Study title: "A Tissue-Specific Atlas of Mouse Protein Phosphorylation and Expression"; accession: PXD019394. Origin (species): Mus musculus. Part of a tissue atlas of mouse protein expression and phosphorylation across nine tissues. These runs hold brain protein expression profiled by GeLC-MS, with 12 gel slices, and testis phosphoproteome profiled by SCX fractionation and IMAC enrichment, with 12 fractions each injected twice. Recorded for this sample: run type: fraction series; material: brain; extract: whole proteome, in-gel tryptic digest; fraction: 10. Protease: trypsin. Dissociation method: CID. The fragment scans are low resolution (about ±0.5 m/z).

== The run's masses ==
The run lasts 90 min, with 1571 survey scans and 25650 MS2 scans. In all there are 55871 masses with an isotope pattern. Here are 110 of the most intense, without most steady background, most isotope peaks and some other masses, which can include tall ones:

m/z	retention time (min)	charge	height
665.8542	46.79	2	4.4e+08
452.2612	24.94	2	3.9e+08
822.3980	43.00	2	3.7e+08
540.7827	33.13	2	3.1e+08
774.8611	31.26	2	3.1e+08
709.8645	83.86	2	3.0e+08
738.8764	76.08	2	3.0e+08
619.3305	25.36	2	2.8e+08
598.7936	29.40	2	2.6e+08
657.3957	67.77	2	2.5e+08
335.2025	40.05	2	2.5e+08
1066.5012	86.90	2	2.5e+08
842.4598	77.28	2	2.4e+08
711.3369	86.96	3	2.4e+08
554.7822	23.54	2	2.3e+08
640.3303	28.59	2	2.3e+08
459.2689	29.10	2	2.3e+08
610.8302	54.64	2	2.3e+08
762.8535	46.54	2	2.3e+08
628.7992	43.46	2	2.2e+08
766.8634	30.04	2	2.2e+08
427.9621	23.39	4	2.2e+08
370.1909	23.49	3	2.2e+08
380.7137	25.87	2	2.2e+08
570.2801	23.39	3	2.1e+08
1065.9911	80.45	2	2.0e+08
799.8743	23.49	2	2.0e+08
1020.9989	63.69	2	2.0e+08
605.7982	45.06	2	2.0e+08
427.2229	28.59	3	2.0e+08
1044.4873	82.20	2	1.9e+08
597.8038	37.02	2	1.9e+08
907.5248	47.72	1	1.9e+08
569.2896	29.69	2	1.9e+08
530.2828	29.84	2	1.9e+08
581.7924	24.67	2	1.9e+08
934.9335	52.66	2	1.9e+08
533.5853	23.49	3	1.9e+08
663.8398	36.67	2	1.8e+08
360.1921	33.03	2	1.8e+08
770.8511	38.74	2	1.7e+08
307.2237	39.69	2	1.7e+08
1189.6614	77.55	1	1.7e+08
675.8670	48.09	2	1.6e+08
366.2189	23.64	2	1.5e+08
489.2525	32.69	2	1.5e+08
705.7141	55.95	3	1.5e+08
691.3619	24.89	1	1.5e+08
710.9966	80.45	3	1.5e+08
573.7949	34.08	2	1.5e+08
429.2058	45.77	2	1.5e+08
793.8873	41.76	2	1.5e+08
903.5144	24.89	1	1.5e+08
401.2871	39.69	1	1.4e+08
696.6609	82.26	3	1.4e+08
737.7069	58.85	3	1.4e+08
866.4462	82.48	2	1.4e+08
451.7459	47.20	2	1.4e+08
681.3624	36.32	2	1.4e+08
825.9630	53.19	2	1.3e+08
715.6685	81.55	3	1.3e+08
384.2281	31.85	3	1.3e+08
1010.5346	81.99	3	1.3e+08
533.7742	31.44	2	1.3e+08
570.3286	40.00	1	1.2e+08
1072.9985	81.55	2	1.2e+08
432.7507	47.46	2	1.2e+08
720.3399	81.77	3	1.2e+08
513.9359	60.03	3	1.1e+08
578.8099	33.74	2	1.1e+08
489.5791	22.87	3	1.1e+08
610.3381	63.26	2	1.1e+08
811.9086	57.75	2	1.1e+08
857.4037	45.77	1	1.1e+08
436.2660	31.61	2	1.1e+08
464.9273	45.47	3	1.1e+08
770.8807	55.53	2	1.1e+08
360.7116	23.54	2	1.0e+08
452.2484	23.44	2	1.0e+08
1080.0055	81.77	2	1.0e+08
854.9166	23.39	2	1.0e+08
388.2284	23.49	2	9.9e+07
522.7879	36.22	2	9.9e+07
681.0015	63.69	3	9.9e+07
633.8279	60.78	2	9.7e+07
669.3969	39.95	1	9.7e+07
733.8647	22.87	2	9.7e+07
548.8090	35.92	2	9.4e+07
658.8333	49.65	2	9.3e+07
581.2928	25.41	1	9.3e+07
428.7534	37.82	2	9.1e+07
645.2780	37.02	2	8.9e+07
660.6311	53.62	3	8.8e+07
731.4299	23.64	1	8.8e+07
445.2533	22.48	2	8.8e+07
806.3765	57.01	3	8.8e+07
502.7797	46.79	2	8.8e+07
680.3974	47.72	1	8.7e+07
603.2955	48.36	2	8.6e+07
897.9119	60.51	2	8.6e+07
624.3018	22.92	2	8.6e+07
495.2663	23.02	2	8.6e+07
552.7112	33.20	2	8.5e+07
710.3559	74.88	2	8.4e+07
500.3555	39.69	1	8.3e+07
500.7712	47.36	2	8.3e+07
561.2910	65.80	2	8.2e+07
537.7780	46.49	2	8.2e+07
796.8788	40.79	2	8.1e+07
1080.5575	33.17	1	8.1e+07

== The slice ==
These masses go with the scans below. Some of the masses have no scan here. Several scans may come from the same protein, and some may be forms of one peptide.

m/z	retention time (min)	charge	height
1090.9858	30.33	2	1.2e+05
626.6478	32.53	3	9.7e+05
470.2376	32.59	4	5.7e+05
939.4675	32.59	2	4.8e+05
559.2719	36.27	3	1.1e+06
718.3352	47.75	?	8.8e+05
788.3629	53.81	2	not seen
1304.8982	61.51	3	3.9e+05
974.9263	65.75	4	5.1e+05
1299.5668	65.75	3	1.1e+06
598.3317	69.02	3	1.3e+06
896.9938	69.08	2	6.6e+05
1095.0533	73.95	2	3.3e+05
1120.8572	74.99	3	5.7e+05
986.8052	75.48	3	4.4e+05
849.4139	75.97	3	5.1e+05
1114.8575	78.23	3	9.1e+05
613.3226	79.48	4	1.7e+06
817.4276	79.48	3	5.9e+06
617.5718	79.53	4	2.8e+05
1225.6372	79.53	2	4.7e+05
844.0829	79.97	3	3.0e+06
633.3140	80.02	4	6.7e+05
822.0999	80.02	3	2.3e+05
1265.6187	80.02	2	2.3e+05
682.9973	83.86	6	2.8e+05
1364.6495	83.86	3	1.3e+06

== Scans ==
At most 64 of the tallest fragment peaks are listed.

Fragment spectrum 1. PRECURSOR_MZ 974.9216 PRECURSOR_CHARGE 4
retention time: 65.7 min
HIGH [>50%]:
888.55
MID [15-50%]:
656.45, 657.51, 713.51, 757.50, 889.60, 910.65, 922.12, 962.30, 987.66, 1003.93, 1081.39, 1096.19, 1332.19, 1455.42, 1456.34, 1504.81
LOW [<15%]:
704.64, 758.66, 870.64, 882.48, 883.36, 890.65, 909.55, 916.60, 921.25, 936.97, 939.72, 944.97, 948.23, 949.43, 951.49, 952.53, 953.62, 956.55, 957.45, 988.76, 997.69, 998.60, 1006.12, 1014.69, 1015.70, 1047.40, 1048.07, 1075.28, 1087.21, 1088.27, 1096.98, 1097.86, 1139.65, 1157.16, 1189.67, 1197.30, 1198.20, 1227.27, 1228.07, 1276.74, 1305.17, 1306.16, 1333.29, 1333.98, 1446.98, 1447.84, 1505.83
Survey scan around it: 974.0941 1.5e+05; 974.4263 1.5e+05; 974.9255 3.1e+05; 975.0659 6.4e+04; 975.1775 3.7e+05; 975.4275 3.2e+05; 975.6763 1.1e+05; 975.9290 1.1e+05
Interpreted peaks:
y6+	656.45
y7+	757.50
y7+ iso1	758.66
y8+	888.55
y8+ iso1	889.60
b16++	922.12
y9+	987.66
y9+ iso1	988.76
b18-H2O++	1006.12
b19++	1096.19
b24++	1333.98
b26++	1455.42
First choice: IDEPN[Deamidated]TPYHNMIGDDEDAYSDSEGNEVMTPDILAK
Estimated confidence: 35%
Alternatives: IDEPNTPYHN[Deamidated]MIGDDEDAYSDSEGNEVMTPDILAK (confidence 25%); IDEPNTPYHNMIGDDEDAYSDSEGN[Deamidated]EVMTPDILAK (confidence 10%); IDEPNTPYHNMIGDDEDAYSDSEGNEVMTPDILAK via the M+1 peak (confidence 10%)
From: Protein phosphatase inhibitor 2 (Ppp1r2, Q9DCL8), if the peptide is right

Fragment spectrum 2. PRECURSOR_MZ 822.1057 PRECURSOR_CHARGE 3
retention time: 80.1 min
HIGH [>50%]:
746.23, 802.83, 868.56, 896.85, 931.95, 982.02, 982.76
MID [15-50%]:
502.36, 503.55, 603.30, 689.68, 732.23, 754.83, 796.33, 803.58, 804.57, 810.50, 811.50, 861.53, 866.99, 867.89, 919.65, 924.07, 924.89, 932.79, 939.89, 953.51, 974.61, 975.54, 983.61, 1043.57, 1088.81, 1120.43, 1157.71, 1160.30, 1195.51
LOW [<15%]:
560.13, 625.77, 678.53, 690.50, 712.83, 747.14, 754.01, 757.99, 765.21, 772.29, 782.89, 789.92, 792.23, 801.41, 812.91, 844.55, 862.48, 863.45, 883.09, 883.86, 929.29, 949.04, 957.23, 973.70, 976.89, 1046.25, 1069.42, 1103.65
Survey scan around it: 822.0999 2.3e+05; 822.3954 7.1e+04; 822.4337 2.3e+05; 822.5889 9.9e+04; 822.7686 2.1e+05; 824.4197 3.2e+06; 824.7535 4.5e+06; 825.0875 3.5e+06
Interpreted peaks:
y4+	502.36
b9++	560.13
y5+	603.30
b10++	625.77
b11++	689.68
y6+	732.23
b12++	746.23
b13++	802.83
y7+	861.53
y7+ iso1	862.48
b14++	866.99
b15++	931.95
y8+	974.61
y16++	976.89
b16++	982.02
First choice: IC[Propionamide]KPLHELIMQLLEETPEEK
Estimated confidence: 70%
Alternatives: none close
From: Platelet-activating factor acetylhydrolase IB subunit alpha2 (Pafah1b2, Q61206), if the peptide is right

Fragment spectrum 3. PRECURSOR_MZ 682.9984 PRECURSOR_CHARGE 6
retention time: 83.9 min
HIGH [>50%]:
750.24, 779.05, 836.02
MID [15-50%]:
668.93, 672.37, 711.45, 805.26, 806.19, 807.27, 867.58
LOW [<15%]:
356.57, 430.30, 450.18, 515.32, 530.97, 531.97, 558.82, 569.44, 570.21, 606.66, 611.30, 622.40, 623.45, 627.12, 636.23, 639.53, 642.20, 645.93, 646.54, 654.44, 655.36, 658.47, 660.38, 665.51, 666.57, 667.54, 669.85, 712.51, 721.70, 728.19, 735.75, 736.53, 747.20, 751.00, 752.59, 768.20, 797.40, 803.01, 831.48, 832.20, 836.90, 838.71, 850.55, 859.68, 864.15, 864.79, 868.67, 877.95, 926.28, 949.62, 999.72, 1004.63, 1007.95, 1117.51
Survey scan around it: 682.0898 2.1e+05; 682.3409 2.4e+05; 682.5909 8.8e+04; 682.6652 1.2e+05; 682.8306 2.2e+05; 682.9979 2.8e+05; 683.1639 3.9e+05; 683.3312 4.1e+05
Interpreted peaks:
b6-NH3+	622.40
y7-NH3+	636.23
b6+	639.53
b7+	752.59
y14++	779.05
b8+	867.58
b8+ iso1	868.67
First choice: LANVQLLDIDGGFVHSDGAISC[Carbamidomethyl]HDMFDFLHLTGGGYAK via the M+2 peak
Estimated confidence: 60%
Alternatives: none close
From: Platelet-activating factor acetylhydrolase IB subunit alpha2 (Pafah1b2, Q61206), if the peptide is right

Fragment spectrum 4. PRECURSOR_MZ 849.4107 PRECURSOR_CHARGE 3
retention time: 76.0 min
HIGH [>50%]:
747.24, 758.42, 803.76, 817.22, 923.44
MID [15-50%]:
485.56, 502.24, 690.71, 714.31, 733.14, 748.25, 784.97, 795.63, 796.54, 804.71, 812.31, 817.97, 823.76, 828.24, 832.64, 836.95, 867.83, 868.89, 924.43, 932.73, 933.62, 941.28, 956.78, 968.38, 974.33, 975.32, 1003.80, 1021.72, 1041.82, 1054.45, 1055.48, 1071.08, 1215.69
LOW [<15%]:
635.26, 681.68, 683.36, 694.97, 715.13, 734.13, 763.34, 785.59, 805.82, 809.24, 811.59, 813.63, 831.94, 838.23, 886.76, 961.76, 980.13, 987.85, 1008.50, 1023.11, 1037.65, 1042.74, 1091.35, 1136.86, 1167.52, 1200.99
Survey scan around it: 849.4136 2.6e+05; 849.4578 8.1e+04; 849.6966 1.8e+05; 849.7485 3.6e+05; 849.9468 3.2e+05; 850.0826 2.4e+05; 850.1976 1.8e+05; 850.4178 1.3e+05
Interpreted peaks:
y4+	502.24
y5+	683.36
b11++	690.71
y6-H3PO4+	714.31
y6-H3PO4+ iso1	715.13
b12++	747.24
y18+++	758.42
b13++	803.76
y6+	812.31
prec-H3PO4+++	817.22
b15-H2O++ or y7-H2O+	923.44
b15++	932.73
y7+	941.28
b16-H3PO4++	974.33
y8+	1054.45
y8+ iso1	1055.48
y9+	1167.52
First choice: IC[Carbamidomethyl]KPLHELIM[Oxidation]QLLEET[Phospho]PEEK
Estimated confidence: 98%
Alternatives: none close
From: Platelet-activating factor acetylhydrolase IB subunit alpha2 (Pafah1b2, Q61206)

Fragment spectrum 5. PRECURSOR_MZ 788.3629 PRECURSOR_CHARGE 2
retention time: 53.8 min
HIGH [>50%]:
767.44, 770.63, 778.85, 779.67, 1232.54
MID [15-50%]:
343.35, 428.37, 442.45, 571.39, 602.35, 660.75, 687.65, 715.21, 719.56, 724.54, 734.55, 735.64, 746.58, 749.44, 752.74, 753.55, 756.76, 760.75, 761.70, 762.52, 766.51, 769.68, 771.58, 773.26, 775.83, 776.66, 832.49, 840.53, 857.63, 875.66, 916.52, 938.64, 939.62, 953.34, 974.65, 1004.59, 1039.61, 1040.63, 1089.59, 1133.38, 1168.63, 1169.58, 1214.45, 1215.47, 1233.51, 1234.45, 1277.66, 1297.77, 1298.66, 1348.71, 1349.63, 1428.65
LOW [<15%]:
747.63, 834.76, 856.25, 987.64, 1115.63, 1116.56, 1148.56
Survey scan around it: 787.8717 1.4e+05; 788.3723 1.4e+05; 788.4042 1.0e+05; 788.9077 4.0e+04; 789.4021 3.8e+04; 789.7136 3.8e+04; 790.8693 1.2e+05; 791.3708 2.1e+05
Interpreted peaks:
y3+	343.35
y4+	442.45
y5+	571.39
y6+	734.55
prec-H2O++	778.85
y8+	938.64
y8+ iso1	939.62
b8+	1004.59
y9+	1039.61
y9+ iso1	1040.63
b9-H2O+	1115.63
y10+	1168.63
y10+ iso1	1169.58
b10+	1232.54
b10+ iso1	1233.51
y11+	1297.77
y11+ iso1	1298.66
b12+	1428.65
First choice: YNEETFGYEVPVK via the M+1 peak
Estimated confidence: 90%
Alternatives: none close
From: Malectin (Mlec, Q6ZQI3)

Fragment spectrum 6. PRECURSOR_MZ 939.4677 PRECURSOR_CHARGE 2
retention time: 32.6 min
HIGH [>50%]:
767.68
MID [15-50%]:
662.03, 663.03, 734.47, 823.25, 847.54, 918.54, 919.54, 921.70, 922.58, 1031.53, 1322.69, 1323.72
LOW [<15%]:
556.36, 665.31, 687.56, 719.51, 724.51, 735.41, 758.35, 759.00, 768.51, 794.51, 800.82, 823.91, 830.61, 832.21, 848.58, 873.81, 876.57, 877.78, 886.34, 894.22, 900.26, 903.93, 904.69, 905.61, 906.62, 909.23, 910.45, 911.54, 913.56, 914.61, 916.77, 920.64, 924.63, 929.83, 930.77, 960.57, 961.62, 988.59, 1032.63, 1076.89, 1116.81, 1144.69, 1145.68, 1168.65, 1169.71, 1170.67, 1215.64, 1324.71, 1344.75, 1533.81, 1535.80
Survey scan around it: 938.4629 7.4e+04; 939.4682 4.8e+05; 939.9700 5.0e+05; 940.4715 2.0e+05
Interpreted peaks:
b5+	556.36
y12++	662.03
y6+	734.47
y6+ iso1	735.41
y14++	767.68
y15-H2O++	823.25
y15++	832.21
y7+ or b8+	847.54
y8+	918.54
y8+ iso1	919.54
prec-H2O++	930.77
b9+	960.57
y9+	1031.53
y9+ iso1	1032.63
b11+	1144.69
b11+ iso1	1145.68
y10+	1168.65
y10+ iso1	1169.71
b12+	1215.64
y12+	1322.69
y12+ iso1	1323.72
y14+	1533.81
First choice: SKEPNPGHLAIAQC[Carbamidomethyl]EAR
Estimated confidence: 99%
Alternatives: none close
From: NAD-dependent protein deacylase sirtuin-5, mitochondrial (Sirt5, Q8K2C6)

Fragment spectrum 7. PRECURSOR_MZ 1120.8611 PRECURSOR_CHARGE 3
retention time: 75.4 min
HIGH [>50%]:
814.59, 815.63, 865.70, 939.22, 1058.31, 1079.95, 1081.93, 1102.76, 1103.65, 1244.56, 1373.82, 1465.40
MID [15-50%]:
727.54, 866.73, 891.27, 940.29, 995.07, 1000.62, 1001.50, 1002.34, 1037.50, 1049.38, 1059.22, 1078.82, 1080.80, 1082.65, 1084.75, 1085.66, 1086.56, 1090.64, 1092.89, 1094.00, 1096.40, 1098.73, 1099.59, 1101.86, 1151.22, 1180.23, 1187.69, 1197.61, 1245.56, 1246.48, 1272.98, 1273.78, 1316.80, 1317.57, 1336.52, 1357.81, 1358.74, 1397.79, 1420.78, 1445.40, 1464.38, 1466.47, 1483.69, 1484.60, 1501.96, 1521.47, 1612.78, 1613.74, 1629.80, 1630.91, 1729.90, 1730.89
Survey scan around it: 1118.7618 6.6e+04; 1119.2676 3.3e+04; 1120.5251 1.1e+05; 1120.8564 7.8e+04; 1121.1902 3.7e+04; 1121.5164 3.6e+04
Interpreted peaks:
y7+	727.54
y8+	814.59
b13++	815.63
y17++	865.70
y18++	939.22
y10+	1000.62
b17++	1001.50
b18-H2O++	1049.38
b18++	1058.31
b20++	1180.23
y12+	1244.56
y12+ iso1	1245.56
b22++	1272.98
b23++	1316.80
y13+	1357.81
b25-H2O++	1420.78
y27++	1464.38
b26++	1465.40
b13+	1629.80
b13+ iso1	1630.91
y17+	1729.90
y17+ iso1	1730.89
First choice: QFRPPM[Oxidation]GSYC[Carbamidomethyl]LEFPAGFIEDGESPEAAALR via the M+2 peak
Estimated confidence: 90%
Alternatives: none close
From: ADP-sugar pyrophosphatase (Nudt5, Q9JKX6)

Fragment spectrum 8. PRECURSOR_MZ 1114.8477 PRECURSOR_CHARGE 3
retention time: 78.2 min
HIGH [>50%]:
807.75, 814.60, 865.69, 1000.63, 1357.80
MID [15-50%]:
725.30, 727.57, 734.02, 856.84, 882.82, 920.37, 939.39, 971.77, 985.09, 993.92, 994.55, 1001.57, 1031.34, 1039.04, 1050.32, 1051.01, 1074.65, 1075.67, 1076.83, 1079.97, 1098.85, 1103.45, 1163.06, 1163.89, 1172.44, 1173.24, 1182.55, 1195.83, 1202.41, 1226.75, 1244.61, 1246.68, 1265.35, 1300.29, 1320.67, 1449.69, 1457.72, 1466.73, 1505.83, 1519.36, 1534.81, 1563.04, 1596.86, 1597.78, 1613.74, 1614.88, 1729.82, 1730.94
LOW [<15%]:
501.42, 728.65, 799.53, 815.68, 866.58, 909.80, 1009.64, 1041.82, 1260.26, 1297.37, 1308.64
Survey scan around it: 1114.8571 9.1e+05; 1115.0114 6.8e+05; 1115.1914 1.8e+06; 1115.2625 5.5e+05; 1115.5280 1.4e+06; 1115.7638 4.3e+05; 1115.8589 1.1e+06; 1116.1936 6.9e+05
Interpreted peaks:
y5+	501.42
y7+	727.57
y7+ iso1	728.65
b12++	734.02
b13++	807.75
y8+	814.60
y8+ iso1	815.68
y17++	865.69
b16++	920.37
y18++	939.39
b17++	993.92
y10+	1000.63
y10+ iso1	1001.57
b18++	1050.32
b20++	1172.44
y12-H2O+	1226.75
y12+	1244.61
y23++ or b22++	1265.35
b23++	1308.64
b11-NH3+	1320.67
y13+	1357.80
b12-NH3+	1449.69
b12+	1466.73
b28-H2O++	1519.36
b13-NH3+	1596.86
b13-NH3+ iso1	1597.78
b13+	1613.74
b13+ iso1	1614.88
y17+	1729.82
y17+ iso1	1730.94
First choice: QFRPPMGSYC[Carbamidomethyl]LEFPAGFIEDGESPEAAALR
Estimated confidence: 90%
Alternatives: none close
From: ADP-sugar pyrophosphatase (Nudt5, Q9JKX6)

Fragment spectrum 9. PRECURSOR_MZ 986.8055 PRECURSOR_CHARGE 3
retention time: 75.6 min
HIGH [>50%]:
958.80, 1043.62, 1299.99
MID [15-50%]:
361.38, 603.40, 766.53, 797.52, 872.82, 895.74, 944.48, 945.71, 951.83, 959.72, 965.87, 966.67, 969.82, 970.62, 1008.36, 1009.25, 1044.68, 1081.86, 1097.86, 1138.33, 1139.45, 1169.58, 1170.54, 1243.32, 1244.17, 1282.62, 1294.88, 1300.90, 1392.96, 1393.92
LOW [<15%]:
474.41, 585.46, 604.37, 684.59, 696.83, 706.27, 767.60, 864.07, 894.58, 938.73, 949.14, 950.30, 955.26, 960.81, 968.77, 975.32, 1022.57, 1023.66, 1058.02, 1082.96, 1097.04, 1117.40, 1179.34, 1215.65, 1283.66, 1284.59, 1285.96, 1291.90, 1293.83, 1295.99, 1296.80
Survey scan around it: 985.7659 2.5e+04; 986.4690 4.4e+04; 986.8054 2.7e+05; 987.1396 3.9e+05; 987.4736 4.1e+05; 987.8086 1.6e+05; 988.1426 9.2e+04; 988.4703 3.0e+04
Interpreted peaks:
y2+	361.38
y3+	474.41
y4+	603.40
y5+	766.53
b7+	797.52
y13++	872.82
y6+	894.58
b16++	895.74
b8+	944.48
y15++	958.80
y16++	1008.36
y7+	1022.57
b9+	1043.62
b9+ iso1	1044.68
y17++	1081.86
b19++	1097.04
y18++	1138.33
y8+	1169.58
y8+ iso1	1170.54
b11+	1215.65
b21++	1243.32
y9+	1282.62
y9+ iso1	1283.66
y21++	1293.83
b22++	1299.99
b23++	1392.96
First choice: DKEPDVLFVGDSM[Oxidation]VQLM[Oxidation]QQYEIWR
Estimated confidence: 99%
Alternatives: none close
From: Platelet-activating factor acetylhydrolase IB subunit alpha2 (Pafah1b2, Q61206)

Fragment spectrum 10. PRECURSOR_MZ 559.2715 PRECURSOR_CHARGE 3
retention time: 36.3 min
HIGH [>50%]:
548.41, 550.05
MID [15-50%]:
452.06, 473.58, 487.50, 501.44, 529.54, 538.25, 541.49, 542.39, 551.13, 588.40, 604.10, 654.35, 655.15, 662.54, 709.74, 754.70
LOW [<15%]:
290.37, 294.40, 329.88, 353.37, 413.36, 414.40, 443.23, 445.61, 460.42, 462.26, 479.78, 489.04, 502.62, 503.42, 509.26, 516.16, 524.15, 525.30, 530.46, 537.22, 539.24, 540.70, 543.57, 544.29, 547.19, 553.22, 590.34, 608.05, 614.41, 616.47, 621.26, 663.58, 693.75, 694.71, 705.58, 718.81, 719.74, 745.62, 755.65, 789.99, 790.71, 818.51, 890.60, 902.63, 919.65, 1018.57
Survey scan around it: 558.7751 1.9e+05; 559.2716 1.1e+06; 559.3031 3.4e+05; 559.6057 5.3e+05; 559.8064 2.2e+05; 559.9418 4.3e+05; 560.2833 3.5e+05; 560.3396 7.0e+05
Interpreted peaks:
b6++	294.40
b7++	329.88
b4+	353.37
y4+	462.26
y13+++	479.78
b10++	487.50
y5+	590.34
b12++	608.05
y12++	662.54
b14++	693.75
y13++	718.81
y14++	754.70
y15++	789.99
y7+	818.51
y9+	1018.57
First choice: PAAIPHAAEDIQGDDR
Estimated confidence: 99%
Alternatives: none close
From: Platelet-activating factor acetylhydrolase IB subunit alpha2 (Pafah1b2, Q61206)

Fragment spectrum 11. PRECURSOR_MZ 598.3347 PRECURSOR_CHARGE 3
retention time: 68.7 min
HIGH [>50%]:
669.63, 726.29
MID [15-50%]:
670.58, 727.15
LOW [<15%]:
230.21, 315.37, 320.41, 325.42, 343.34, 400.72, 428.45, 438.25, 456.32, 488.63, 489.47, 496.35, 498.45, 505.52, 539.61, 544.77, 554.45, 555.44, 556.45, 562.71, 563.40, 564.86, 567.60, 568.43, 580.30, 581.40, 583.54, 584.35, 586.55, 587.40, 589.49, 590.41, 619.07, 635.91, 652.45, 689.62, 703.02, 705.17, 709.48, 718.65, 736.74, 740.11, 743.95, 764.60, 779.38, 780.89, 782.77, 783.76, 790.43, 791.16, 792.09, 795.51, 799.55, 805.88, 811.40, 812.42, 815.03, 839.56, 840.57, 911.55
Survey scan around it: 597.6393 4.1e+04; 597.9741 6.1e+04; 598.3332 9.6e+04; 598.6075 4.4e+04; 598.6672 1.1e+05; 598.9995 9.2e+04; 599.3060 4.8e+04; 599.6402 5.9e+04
Interpreted peaks:
b3+	230.21
b4+	343.34
y9++	562.71
y10++	619.07
y11++	669.63
y12++	726.29
y13++	782.77
b8+	799.55
y14++	811.40
First choice: N[Deamidated]GGLITLEELHQQVLK
Estimated confidence: 98%
Alternatives: none close
From: Vacuolar-sorting protein SNF8 (Snf8, Q9CZ28)

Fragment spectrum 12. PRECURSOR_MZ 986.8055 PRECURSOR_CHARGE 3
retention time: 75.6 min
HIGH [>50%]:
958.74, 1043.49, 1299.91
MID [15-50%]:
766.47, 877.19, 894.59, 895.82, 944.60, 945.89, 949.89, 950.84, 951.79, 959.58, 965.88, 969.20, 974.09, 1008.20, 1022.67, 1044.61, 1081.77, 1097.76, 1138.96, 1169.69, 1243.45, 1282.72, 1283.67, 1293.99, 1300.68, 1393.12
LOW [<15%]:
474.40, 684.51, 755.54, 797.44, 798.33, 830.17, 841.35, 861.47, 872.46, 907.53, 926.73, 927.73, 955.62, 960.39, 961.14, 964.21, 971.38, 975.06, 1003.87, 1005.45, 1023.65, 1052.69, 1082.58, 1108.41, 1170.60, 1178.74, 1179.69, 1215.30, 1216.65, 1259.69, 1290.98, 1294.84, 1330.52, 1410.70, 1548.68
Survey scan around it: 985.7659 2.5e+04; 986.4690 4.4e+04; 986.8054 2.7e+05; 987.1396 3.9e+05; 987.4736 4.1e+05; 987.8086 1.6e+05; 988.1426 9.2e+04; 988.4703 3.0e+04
Same precursor as scan 9 and at about the same time. Shared peaks include that scan's y7+, y8+, y9+, y13++, y15++, y16++, y17++ and y21++.
Interpreted peaks:
y3+	474.40
b6+	684.51
y11++	755.54
y5+	766.47
b7+	797.44
b15-H2O++	830.17
y13++	872.46
y6+	894.59
b8+	944.60
y15++	958.74
b17++	969.20
y16++	1008.20
y7+	1022.67
y7+ iso1	1023.65
b9+	1043.49
b9+ iso1	1044.61
y17++	1081.77
y8+	1169.69
y8+ iso1	1170.60
b20++ or y19-H2O++	1178.74
b21++	1243.45
y9+	1282.72
y9+ iso1	1283.67
y21++	1293.99
b22++	1299.91
b23++	1393.12
y10+	1410.70
First choice: DKEPDVLFVGDSM[Oxidation]VQLM[Oxidation]QQYEIWR
Estimated confidence: 99%
Alternatives: none close
From: Platelet-activating factor acetylhydrolase IB subunit alpha2 (Pafah1b2, Q61206)

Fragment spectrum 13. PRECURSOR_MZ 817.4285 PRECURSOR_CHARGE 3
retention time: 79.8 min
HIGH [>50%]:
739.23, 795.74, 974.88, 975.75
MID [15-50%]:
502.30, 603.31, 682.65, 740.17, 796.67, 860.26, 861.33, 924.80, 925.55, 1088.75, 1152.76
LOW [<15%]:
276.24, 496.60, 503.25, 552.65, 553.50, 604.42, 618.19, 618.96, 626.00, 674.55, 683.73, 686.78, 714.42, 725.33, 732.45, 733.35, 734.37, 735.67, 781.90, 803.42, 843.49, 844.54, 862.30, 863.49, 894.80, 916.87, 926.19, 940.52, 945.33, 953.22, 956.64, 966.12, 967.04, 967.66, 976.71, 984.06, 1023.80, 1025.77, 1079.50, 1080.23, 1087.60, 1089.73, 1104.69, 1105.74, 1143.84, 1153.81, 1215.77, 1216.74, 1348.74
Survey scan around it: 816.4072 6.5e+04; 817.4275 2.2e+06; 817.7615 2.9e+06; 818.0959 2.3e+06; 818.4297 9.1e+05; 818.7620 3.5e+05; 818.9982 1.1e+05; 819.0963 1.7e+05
Interpreted peaks:
y2+	276.24
y4+	502.30
y4+ iso1	503.25
y5+	603.31
b11++	682.65
y6-H2O+	714.42
y6+	732.45
y6+ iso1	733.35
b12++	739.23
b13++	795.74
b14++	860.26
y7+	861.33
y7+ iso1	862.30
b15++	924.80
b16-H2O++	966.12
b16++	974.88
b17++	1023.80
y9+	1087.60
b9+	1104.69
b9+ iso1	1105.74
b19++	1152.76
y10+	1215.77
First choice: IC[Carbamidomethyl]KPLHELIMQLLEETPEEK
Estimated confidence: 99%
Alternatives: none close
From: Platelet-activating factor acetylhydrolase IB subunit alpha2 (Pafah1b2, Q61206)

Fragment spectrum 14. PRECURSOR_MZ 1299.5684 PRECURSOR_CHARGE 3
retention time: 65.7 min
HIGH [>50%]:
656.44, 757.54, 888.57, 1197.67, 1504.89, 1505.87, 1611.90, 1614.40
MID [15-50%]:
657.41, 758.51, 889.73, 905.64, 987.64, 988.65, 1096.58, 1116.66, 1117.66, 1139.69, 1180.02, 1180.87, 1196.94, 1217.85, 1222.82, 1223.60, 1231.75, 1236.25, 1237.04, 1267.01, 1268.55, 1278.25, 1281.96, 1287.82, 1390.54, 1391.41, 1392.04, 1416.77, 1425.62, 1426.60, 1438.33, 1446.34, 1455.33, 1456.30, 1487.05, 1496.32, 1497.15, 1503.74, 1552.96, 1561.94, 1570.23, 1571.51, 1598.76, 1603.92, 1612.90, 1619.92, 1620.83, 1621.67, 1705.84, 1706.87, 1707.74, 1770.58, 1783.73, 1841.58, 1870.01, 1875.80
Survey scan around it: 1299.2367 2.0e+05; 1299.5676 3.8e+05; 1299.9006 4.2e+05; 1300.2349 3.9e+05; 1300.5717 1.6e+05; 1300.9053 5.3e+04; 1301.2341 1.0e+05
Interpreted peaks:
y6+	656.44
y7+	757.54
y7+ iso1	758.51
y8+	888.57
y8+ iso1	889.73
y9+	987.64
y9+ iso1	988.65
b19++	1096.58
y10+	1116.66
y10+ iso1	1117.66
b21++	1197.67
y33+++	1223.60
y23++	1236.25
y12+	1287.82
y13+	1416.77
b27-H2O++	1496.32
y14+	1503.74
b14+	1598.76
y29++	1614.40
y16+	1705.84
y16+ iso1	1706.87
y32++	1770.58
b32++	1783.73
b34++	1875.80
First choice: IDEPNTPYHN[Deamidated]MIGDDEDAYSDSEGNEVMTPDILAK
Estimated confidence: 55%
Alternatives: IDEPNTPYHNMIGDDEDAYSDSEGNEVMTPDILAK via the M+1 peak (confidence 15%); IDEPN[Deamidated]TPYHNMIGDDEDAYSDSEGNEVMTPDILAK (confidence 10%)
From: Protein phosphatase inhibitor 2 (Ppp1r2, Q9DCL8), if the peptide is right

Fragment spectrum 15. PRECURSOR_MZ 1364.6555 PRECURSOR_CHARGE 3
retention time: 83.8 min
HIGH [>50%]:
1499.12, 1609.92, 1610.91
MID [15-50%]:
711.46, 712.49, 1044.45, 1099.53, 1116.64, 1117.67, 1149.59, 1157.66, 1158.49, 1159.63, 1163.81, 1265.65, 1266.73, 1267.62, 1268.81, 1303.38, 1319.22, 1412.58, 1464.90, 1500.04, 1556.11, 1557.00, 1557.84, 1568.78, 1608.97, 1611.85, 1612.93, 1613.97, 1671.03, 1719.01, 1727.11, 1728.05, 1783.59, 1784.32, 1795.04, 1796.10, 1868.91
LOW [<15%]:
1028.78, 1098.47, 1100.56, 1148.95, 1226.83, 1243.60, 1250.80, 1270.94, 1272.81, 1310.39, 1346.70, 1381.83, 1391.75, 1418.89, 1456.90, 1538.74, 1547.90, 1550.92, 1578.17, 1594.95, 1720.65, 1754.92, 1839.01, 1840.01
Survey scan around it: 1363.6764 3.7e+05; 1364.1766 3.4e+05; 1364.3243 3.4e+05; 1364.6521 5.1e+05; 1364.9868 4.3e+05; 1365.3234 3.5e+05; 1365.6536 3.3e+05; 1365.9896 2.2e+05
Interpreted peaks: no assignments
First choice: no reliable match

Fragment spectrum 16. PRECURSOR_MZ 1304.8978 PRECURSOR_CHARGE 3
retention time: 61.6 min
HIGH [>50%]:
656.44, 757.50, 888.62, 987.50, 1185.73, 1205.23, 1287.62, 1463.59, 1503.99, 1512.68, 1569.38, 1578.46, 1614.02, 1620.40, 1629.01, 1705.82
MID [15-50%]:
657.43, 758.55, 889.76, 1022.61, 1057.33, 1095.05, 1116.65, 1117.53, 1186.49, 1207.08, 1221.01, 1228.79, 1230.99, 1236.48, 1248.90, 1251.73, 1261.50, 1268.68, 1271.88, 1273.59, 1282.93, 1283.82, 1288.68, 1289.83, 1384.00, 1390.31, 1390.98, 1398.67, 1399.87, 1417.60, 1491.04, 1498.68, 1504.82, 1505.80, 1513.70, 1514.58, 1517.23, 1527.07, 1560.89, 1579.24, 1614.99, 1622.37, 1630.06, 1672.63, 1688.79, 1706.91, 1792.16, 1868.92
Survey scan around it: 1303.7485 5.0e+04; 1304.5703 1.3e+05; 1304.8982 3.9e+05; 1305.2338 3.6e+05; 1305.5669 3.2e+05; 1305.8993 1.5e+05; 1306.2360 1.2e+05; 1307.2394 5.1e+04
Interpreted peaks:
y6+	656.44
y6+ iso1	657.43
y7+	757.50
y7+ iso1	758.55
y8+	888.62
y8+ iso1	889.76
b18++	1022.61
b19-H2O++	1095.05
y10+	1116.65
y10+ iso1	1117.53
b21++	1205.23
y23++	1236.48
b22++	1248.90
y12+	1288.68
y12+ iso1	1289.83
b26++	1463.59
b13+	1498.68
y14+	1504.82
y14+ iso1	1505.80
y29++	1622.37
b29++	1629.01
y30++	1672.63
y16-H2O+	1688.79
b32++	1792.16
First choice: IDEPNTPYHNM[Oxidation]IGDDEDAYSDSEGN[Deamidated]EVMTPDILAK
Estimated confidence: 50%
Alternatives: IDEPNTPYHN[Deamidated]M[Oxidation]IGDDEDAYSDSEGNEVMTPDILAK (confidence 15%)
Positional isomers that this scan does not fully resolve.
From: Protein phosphatase inhibitor 2 (Ppp1r2, Q9DCL8), if the peptide is right

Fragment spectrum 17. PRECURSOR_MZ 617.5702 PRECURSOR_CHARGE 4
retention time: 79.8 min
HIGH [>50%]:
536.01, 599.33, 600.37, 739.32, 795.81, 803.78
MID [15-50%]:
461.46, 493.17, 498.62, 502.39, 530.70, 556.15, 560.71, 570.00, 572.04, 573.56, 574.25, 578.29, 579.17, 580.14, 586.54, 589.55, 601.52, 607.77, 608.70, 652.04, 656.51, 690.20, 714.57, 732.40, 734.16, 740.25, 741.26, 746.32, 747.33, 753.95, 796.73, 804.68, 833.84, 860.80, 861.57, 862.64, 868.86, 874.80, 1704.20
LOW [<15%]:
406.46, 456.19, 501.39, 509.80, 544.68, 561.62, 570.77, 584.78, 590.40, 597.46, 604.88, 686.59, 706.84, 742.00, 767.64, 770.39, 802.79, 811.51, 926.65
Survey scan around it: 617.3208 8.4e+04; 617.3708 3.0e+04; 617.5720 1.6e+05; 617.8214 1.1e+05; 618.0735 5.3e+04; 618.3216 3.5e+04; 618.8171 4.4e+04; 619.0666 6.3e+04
Interpreted peaks:
b12+++	498.62
y4+	502.39
b13+++	536.01
b11++	690.20
y6+	732.40
b12++	747.33
b13++	803.78
y7+	861.57
y7+ iso1	862.64
First choice: IC[Carbamidomethyl]KPLHELIM[Oxidation]QLLEETPEEK via the M+1 peak
Estimated confidence: 50%
Alternatives: IC[Carbamidomethyl]KPLHELIM[Oxidation]Q[Deamidated]LLEETPEEK (confidence 10%)
The 1 Da shift has two readings: isotope or deamidation.
From: Platelet-activating factor acetylhydrolase IB subunit alpha2 (Pafah1b2, Q61206), if the peptide is right

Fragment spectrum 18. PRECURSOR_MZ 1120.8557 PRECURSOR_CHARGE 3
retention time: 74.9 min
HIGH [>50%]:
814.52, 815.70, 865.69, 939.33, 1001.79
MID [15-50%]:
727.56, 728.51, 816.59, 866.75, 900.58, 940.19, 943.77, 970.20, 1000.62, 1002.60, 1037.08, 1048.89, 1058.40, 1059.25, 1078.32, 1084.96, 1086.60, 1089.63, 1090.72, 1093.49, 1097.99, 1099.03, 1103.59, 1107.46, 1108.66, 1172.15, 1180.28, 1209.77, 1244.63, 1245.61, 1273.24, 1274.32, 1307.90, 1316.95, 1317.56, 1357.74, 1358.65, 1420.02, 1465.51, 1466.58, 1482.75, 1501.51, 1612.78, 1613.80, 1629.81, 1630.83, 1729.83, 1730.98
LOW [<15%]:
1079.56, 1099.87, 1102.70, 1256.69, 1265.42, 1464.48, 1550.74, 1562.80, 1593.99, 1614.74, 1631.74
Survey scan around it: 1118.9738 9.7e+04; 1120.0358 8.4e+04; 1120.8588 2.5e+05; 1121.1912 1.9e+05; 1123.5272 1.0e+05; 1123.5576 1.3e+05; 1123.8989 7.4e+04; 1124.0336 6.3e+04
Interpreted peaks:
y7+	727.56
y7+ iso1	728.51
y8+	814.52
b13++	815.70
y17++	865.69
y18++	939.33
y10+	1000.62
b17++	1001.79
b18++	1058.40
b20++	1180.28
y12+	1244.63
y12+ iso1	1245.61
y23++	1265.42
b22++	1273.24
b23++	1316.95
y13+	1357.74
y13+ iso1	1358.65
y27++	1464.48
b26++	1465.51
b12+	1482.75
b13-NH3+	1612.78
b13-NH3+ iso1	1613.80
b13+	1629.81
y17+	1729.83
First choice: QFRPPM[Oxidation]GSYC[Carbamidomethyl]LEFPAGFIEDGESPEAAALR via the M+2 peak
Estimated confidence: 55%
Alternatives: Q[Deamidated]FRPPM[Oxidation]GSYC[Carbamidomethyl]LEFPAGFIEDGESPEAAALR via the M+1 peak (confidence 35%)
The 1 Da shift has two readings: isotope or deamidation.
From: ADP-sugar pyrophosphatase (Nudt5, Q9JKX6)

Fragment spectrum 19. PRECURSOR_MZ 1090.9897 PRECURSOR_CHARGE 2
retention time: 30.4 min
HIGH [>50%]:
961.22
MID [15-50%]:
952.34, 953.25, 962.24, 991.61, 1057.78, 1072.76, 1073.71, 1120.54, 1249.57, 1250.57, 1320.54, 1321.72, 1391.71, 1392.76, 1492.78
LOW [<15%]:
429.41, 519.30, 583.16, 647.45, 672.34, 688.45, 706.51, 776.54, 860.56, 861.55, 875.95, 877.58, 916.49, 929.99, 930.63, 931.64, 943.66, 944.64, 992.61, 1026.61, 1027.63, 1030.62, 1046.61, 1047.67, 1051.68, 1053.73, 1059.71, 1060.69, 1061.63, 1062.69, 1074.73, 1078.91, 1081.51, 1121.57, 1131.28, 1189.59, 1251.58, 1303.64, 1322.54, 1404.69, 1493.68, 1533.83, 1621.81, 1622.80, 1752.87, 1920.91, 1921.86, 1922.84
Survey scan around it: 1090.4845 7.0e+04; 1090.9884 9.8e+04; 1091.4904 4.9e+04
Interpreted peaks:
y4+	519.30
y5+	647.45
b6+	688.45
y6+	776.54
b8+	860.56
b8+ iso1	861.55
y7+	877.58
b9+	931.64
y17-H2O++	952.34
y17++	961.22
y8+	991.61
y8+ iso1	992.61
b10+	1060.69
b10+ iso1	1061.63
prec-H2O++	1081.51
y9+	1120.54
y9+ iso1	1121.57
b11+	1189.59
y10+	1249.57
y10+ iso1	1250.57
b12+	1303.64
y11+	1320.54
y11+ iso1	1321.72
y12+	1391.71
y12+ iso1	1392.76
b13+	1404.69
y13+	1492.78
y13+ iso1	1493.68
b14+	1533.83
y14+	1621.81
y14+ iso1	1622.80
y15+	1752.87
y17+	1920.91
y17+ iso1	1921.86
First choice: MKPAMETAAEENTEQSQER via the M+1 peak
Estimated confidence: 99%
Alternatives: none close
From: Neuronal membrane glycoprotein M6-b (Gpm6b, P35803)

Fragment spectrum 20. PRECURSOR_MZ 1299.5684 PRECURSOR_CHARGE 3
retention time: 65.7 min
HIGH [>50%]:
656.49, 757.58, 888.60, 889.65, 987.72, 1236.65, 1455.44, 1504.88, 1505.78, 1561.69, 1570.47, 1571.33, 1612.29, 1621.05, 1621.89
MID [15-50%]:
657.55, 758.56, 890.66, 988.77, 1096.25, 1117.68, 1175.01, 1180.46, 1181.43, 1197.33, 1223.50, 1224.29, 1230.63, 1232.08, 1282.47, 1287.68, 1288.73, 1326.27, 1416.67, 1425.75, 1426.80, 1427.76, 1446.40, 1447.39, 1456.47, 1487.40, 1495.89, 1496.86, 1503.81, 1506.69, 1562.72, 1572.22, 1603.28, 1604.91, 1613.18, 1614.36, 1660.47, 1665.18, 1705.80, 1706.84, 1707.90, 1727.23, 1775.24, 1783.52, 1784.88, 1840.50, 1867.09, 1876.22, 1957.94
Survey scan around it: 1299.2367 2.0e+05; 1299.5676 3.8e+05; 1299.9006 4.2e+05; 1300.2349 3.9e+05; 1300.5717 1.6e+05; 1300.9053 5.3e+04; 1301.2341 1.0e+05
Interpreted peaks:
y6+	656.49
y6+ iso1	657.55
y7+	757.58
y7+ iso1	758.56
y8+	888.60
y9+	987.72
y9+ iso1	988.77
b21++	1197.33
y11+	1230.63
b22-H2O++	1232.08
y12+	1287.68
y12+ iso1	1288.73
y13+	1416.67
b26++	1455.44
y14+	1503.81
b28-H2O++	1561.69
b29-H2O++	1612.29
b29++	1621.05
y30++	1665.18
y16+	1705.80
y16+ iso1	1706.84
b31++	1727.23
b33++	1840.50
b34-H2O++	1867.09
b34++	1876.22
b17+	1957.94
First choice: IDEPNTPYHN[Deamidated]MIGDDEDAYSDSEGNEVMTPDILAK
Estimated confidence: 35%
Alternatives: IDEPN[Deamidated]TPYHNMIGDDEDAYSDSEGNEVMTPDILAK (confidence 5%)
Positional isomers that this scan does not fully resolve.
From: Protein phosphatase inhibitor 2 (Ppp1r2, Q9DCL8), if the peptide is right

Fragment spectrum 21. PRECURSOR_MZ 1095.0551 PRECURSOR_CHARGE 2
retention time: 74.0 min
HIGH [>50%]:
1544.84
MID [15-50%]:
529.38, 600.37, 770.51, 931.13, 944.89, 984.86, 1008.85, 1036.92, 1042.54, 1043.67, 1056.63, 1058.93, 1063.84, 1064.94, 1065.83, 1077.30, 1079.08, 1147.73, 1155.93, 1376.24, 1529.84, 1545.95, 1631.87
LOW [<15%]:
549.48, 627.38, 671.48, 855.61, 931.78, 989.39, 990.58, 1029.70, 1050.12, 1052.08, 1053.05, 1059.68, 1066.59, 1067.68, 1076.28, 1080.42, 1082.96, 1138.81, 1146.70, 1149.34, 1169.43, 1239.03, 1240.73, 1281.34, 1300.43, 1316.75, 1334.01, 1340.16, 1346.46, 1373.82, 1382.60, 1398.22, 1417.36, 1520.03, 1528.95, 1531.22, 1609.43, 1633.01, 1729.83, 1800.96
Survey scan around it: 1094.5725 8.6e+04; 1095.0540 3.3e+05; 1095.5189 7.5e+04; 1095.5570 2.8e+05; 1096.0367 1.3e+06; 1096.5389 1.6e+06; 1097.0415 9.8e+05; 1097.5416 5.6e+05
Interpreted peaks:
y5+	529.38
y6+	600.37
b8-H2O+	627.38
y7+	671.48
y9+	855.61
y19++	931.13
b12+	1042.54
y22++	1059.68
y11+	1147.73
y15+	1544.84
y15+ iso1	1545.95
y16+	1631.87
y16+ iso1	1633.01
b19-H2O+	1729.83
b20-H2O+	1800.96
First choice: AASVSAASPGGWYEALAASAPVR
Estimated confidence: 99%
Alternatives: none close
From: Cox18 protein (Cox18, B7ZNW4)

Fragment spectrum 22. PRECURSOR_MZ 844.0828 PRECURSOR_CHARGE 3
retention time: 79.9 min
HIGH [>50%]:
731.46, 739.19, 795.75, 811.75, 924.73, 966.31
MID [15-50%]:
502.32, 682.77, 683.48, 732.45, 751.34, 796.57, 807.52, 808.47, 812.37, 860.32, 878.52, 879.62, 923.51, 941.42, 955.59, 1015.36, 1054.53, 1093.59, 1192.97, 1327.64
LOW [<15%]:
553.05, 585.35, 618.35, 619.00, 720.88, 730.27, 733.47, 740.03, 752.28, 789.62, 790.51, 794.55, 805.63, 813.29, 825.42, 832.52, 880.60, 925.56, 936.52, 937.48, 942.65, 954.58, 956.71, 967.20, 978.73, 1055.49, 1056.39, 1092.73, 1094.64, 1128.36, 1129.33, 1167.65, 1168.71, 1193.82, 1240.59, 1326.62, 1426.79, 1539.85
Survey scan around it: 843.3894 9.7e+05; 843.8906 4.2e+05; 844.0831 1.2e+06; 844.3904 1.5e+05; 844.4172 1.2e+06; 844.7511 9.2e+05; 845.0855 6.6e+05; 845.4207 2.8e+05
Compared with scan 4, the neutral mass is about 15.98 Da lighter. Recurring here: that scan's y4+, y6+, y7+, y8+ and y9+. Moved by the same mass, divided by the ion's charge: that scan's b11++ to 682.77, b12++ to 739.19, b15++ to 924.73.
Interpreted peaks:
y4+	502.32
b9++	553.05
y5-H3PO4+	585.35
b10++	618.35
b11++	682.77
b6-H2O+	731.46
b12++	739.19
b13++ or b19+++	795.75
prec-H3PO4+++	811.75
y6+	812.37
y6+ iso1	813.29
b14++	860.32
b7+	878.52
b15++	924.73
y7+	941.42
b16-H3PO4++	966.31
b16++	1015.36
y8+	1054.53
y8+ iso1	1055.49
b18++	1128.36
y9+	1167.65
b19++	1192.97
y11+	1426.79
y12+	1539.85
First choice: IC[Carbamidomethyl]KPLHELIMQLLEET[Phospho]PEEK
Estimated confidence: 98%
Alternatives: none close
From: Platelet-activating factor acetylhydrolase IB subunit alpha2 (Pafah1b2, Q61206)

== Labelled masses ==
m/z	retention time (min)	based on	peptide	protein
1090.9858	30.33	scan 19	MKPAMETAAEENTEQSQER via the M+1 peak	Gpm6b
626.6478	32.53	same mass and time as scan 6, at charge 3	SKEPNPGHLAIAQC[Carbamidomethyl]EAR	Sirt5
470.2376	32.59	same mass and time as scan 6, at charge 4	SKEPNPGHLAIAQC[Carbamidomethyl]EAR	Sirt5
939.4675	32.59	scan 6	SKEPNPGHLAIAQC[Carbamidomethyl]EAR	Sirt5
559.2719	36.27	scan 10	PAAIPHAAEDIQGDDR	Pafah1b2
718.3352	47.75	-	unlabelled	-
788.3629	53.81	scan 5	YNEETFGYEVPVK via the M+1 peak	Mlec
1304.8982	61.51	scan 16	IDEPNTPYHNM[Oxidation]IGDDEDAYSDSEGN[Deamidated]EVMTPDILAK (uncertain)	Ppp1r2, if the peptide is right
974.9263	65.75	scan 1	IDEPN[Deamidated]TPYHNMIGDDEDAYSDSEGNEVMTPDILAK (only a guess)	Ppp1r2, if the peptide is right
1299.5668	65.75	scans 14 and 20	IDEPNTPYHN[Deamidated]MIGDDEDAYSDSEGNEVMTPDILAK (uncertain)	Ppp1r2, if the peptide is right
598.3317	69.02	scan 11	N[Deamidated]GGLITLEELHQQVLK	Snf8
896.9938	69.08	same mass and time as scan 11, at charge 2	N[Deamidated]GGLITLEELHQQVLK	Snf8
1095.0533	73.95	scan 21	AASVSAASPGGWYEALAASAPVR	Cox18
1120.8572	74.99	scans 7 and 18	QFRPPM[Oxidation]GSYC[Carbamidomethyl]LEFPAGFIEDGESPEAAALR via the M+2 peak	Nudt5
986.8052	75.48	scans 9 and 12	DKEPDVLFVGDSM[Oxidation]VQLM[Oxidation]QQYEIWR	Pafah1b2
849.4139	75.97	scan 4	IC[Carbamidomethyl]KPLHELIM[Oxidation]QLLEET[Phospho]PEEK	Pafah1b2
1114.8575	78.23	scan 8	QFRPPMGSYC[Carbamidomethyl]LEFPAGFIEDGESPEAAALR	Nudt5
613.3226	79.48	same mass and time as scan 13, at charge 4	IC[Carbamidomethyl]KPLHELIMQLLEETPEEK	Pafah1b2
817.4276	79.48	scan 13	IC[Carbamidomethyl]KPLHELIMQLLEETPEEK	Pafah1b2
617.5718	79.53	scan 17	IC[Carbamidomethyl]KPLHELIM[Oxidation]QLLEETPEEK via the M+1 peak (uncertain)	Pafah1b2, if the peptide is right
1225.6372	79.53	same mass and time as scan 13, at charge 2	IC[Carbamidomethyl]KPLHELIMQLLEETPEEK	Pafah1b2
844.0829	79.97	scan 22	IC[Carbamidomethyl]KPLHELIMQLLEET[Phospho]PEEK	Pafah1b2
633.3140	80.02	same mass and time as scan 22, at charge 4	IC[Carbamidomethyl]KPLHELIMQLLEET[Phospho]PEEK	Pafah1b2
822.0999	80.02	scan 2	IC[Propionamide]KPLHELIMQLLEETPEEK (uncertain)	Pafah1b2, if the peptide is right
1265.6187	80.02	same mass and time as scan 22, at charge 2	IC[Carbamidomethyl]KPLHELIMQLLEET[Phospho]PEEK	Pafah1b2
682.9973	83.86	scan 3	LANVQLLDIDGGFVHSDGAISC[Carbamidomethyl]HDMFDFLHLTGGGYAK via the M+2 peak (uncertain)	Pafah1b2, if the peptide is right
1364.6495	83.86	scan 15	unlabelled	-

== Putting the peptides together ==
- Scans 4, 9, 10, 12, 13 and 22: 3 peptides of Platelet-activating factor acetylhydrolase IB subunit alpha2 (Pafah1b2, Q61206). These scans cover residues 8-23, 37-60 and 205-224 of its 229 residues. Scans 2, 3 and 17 may belong here too.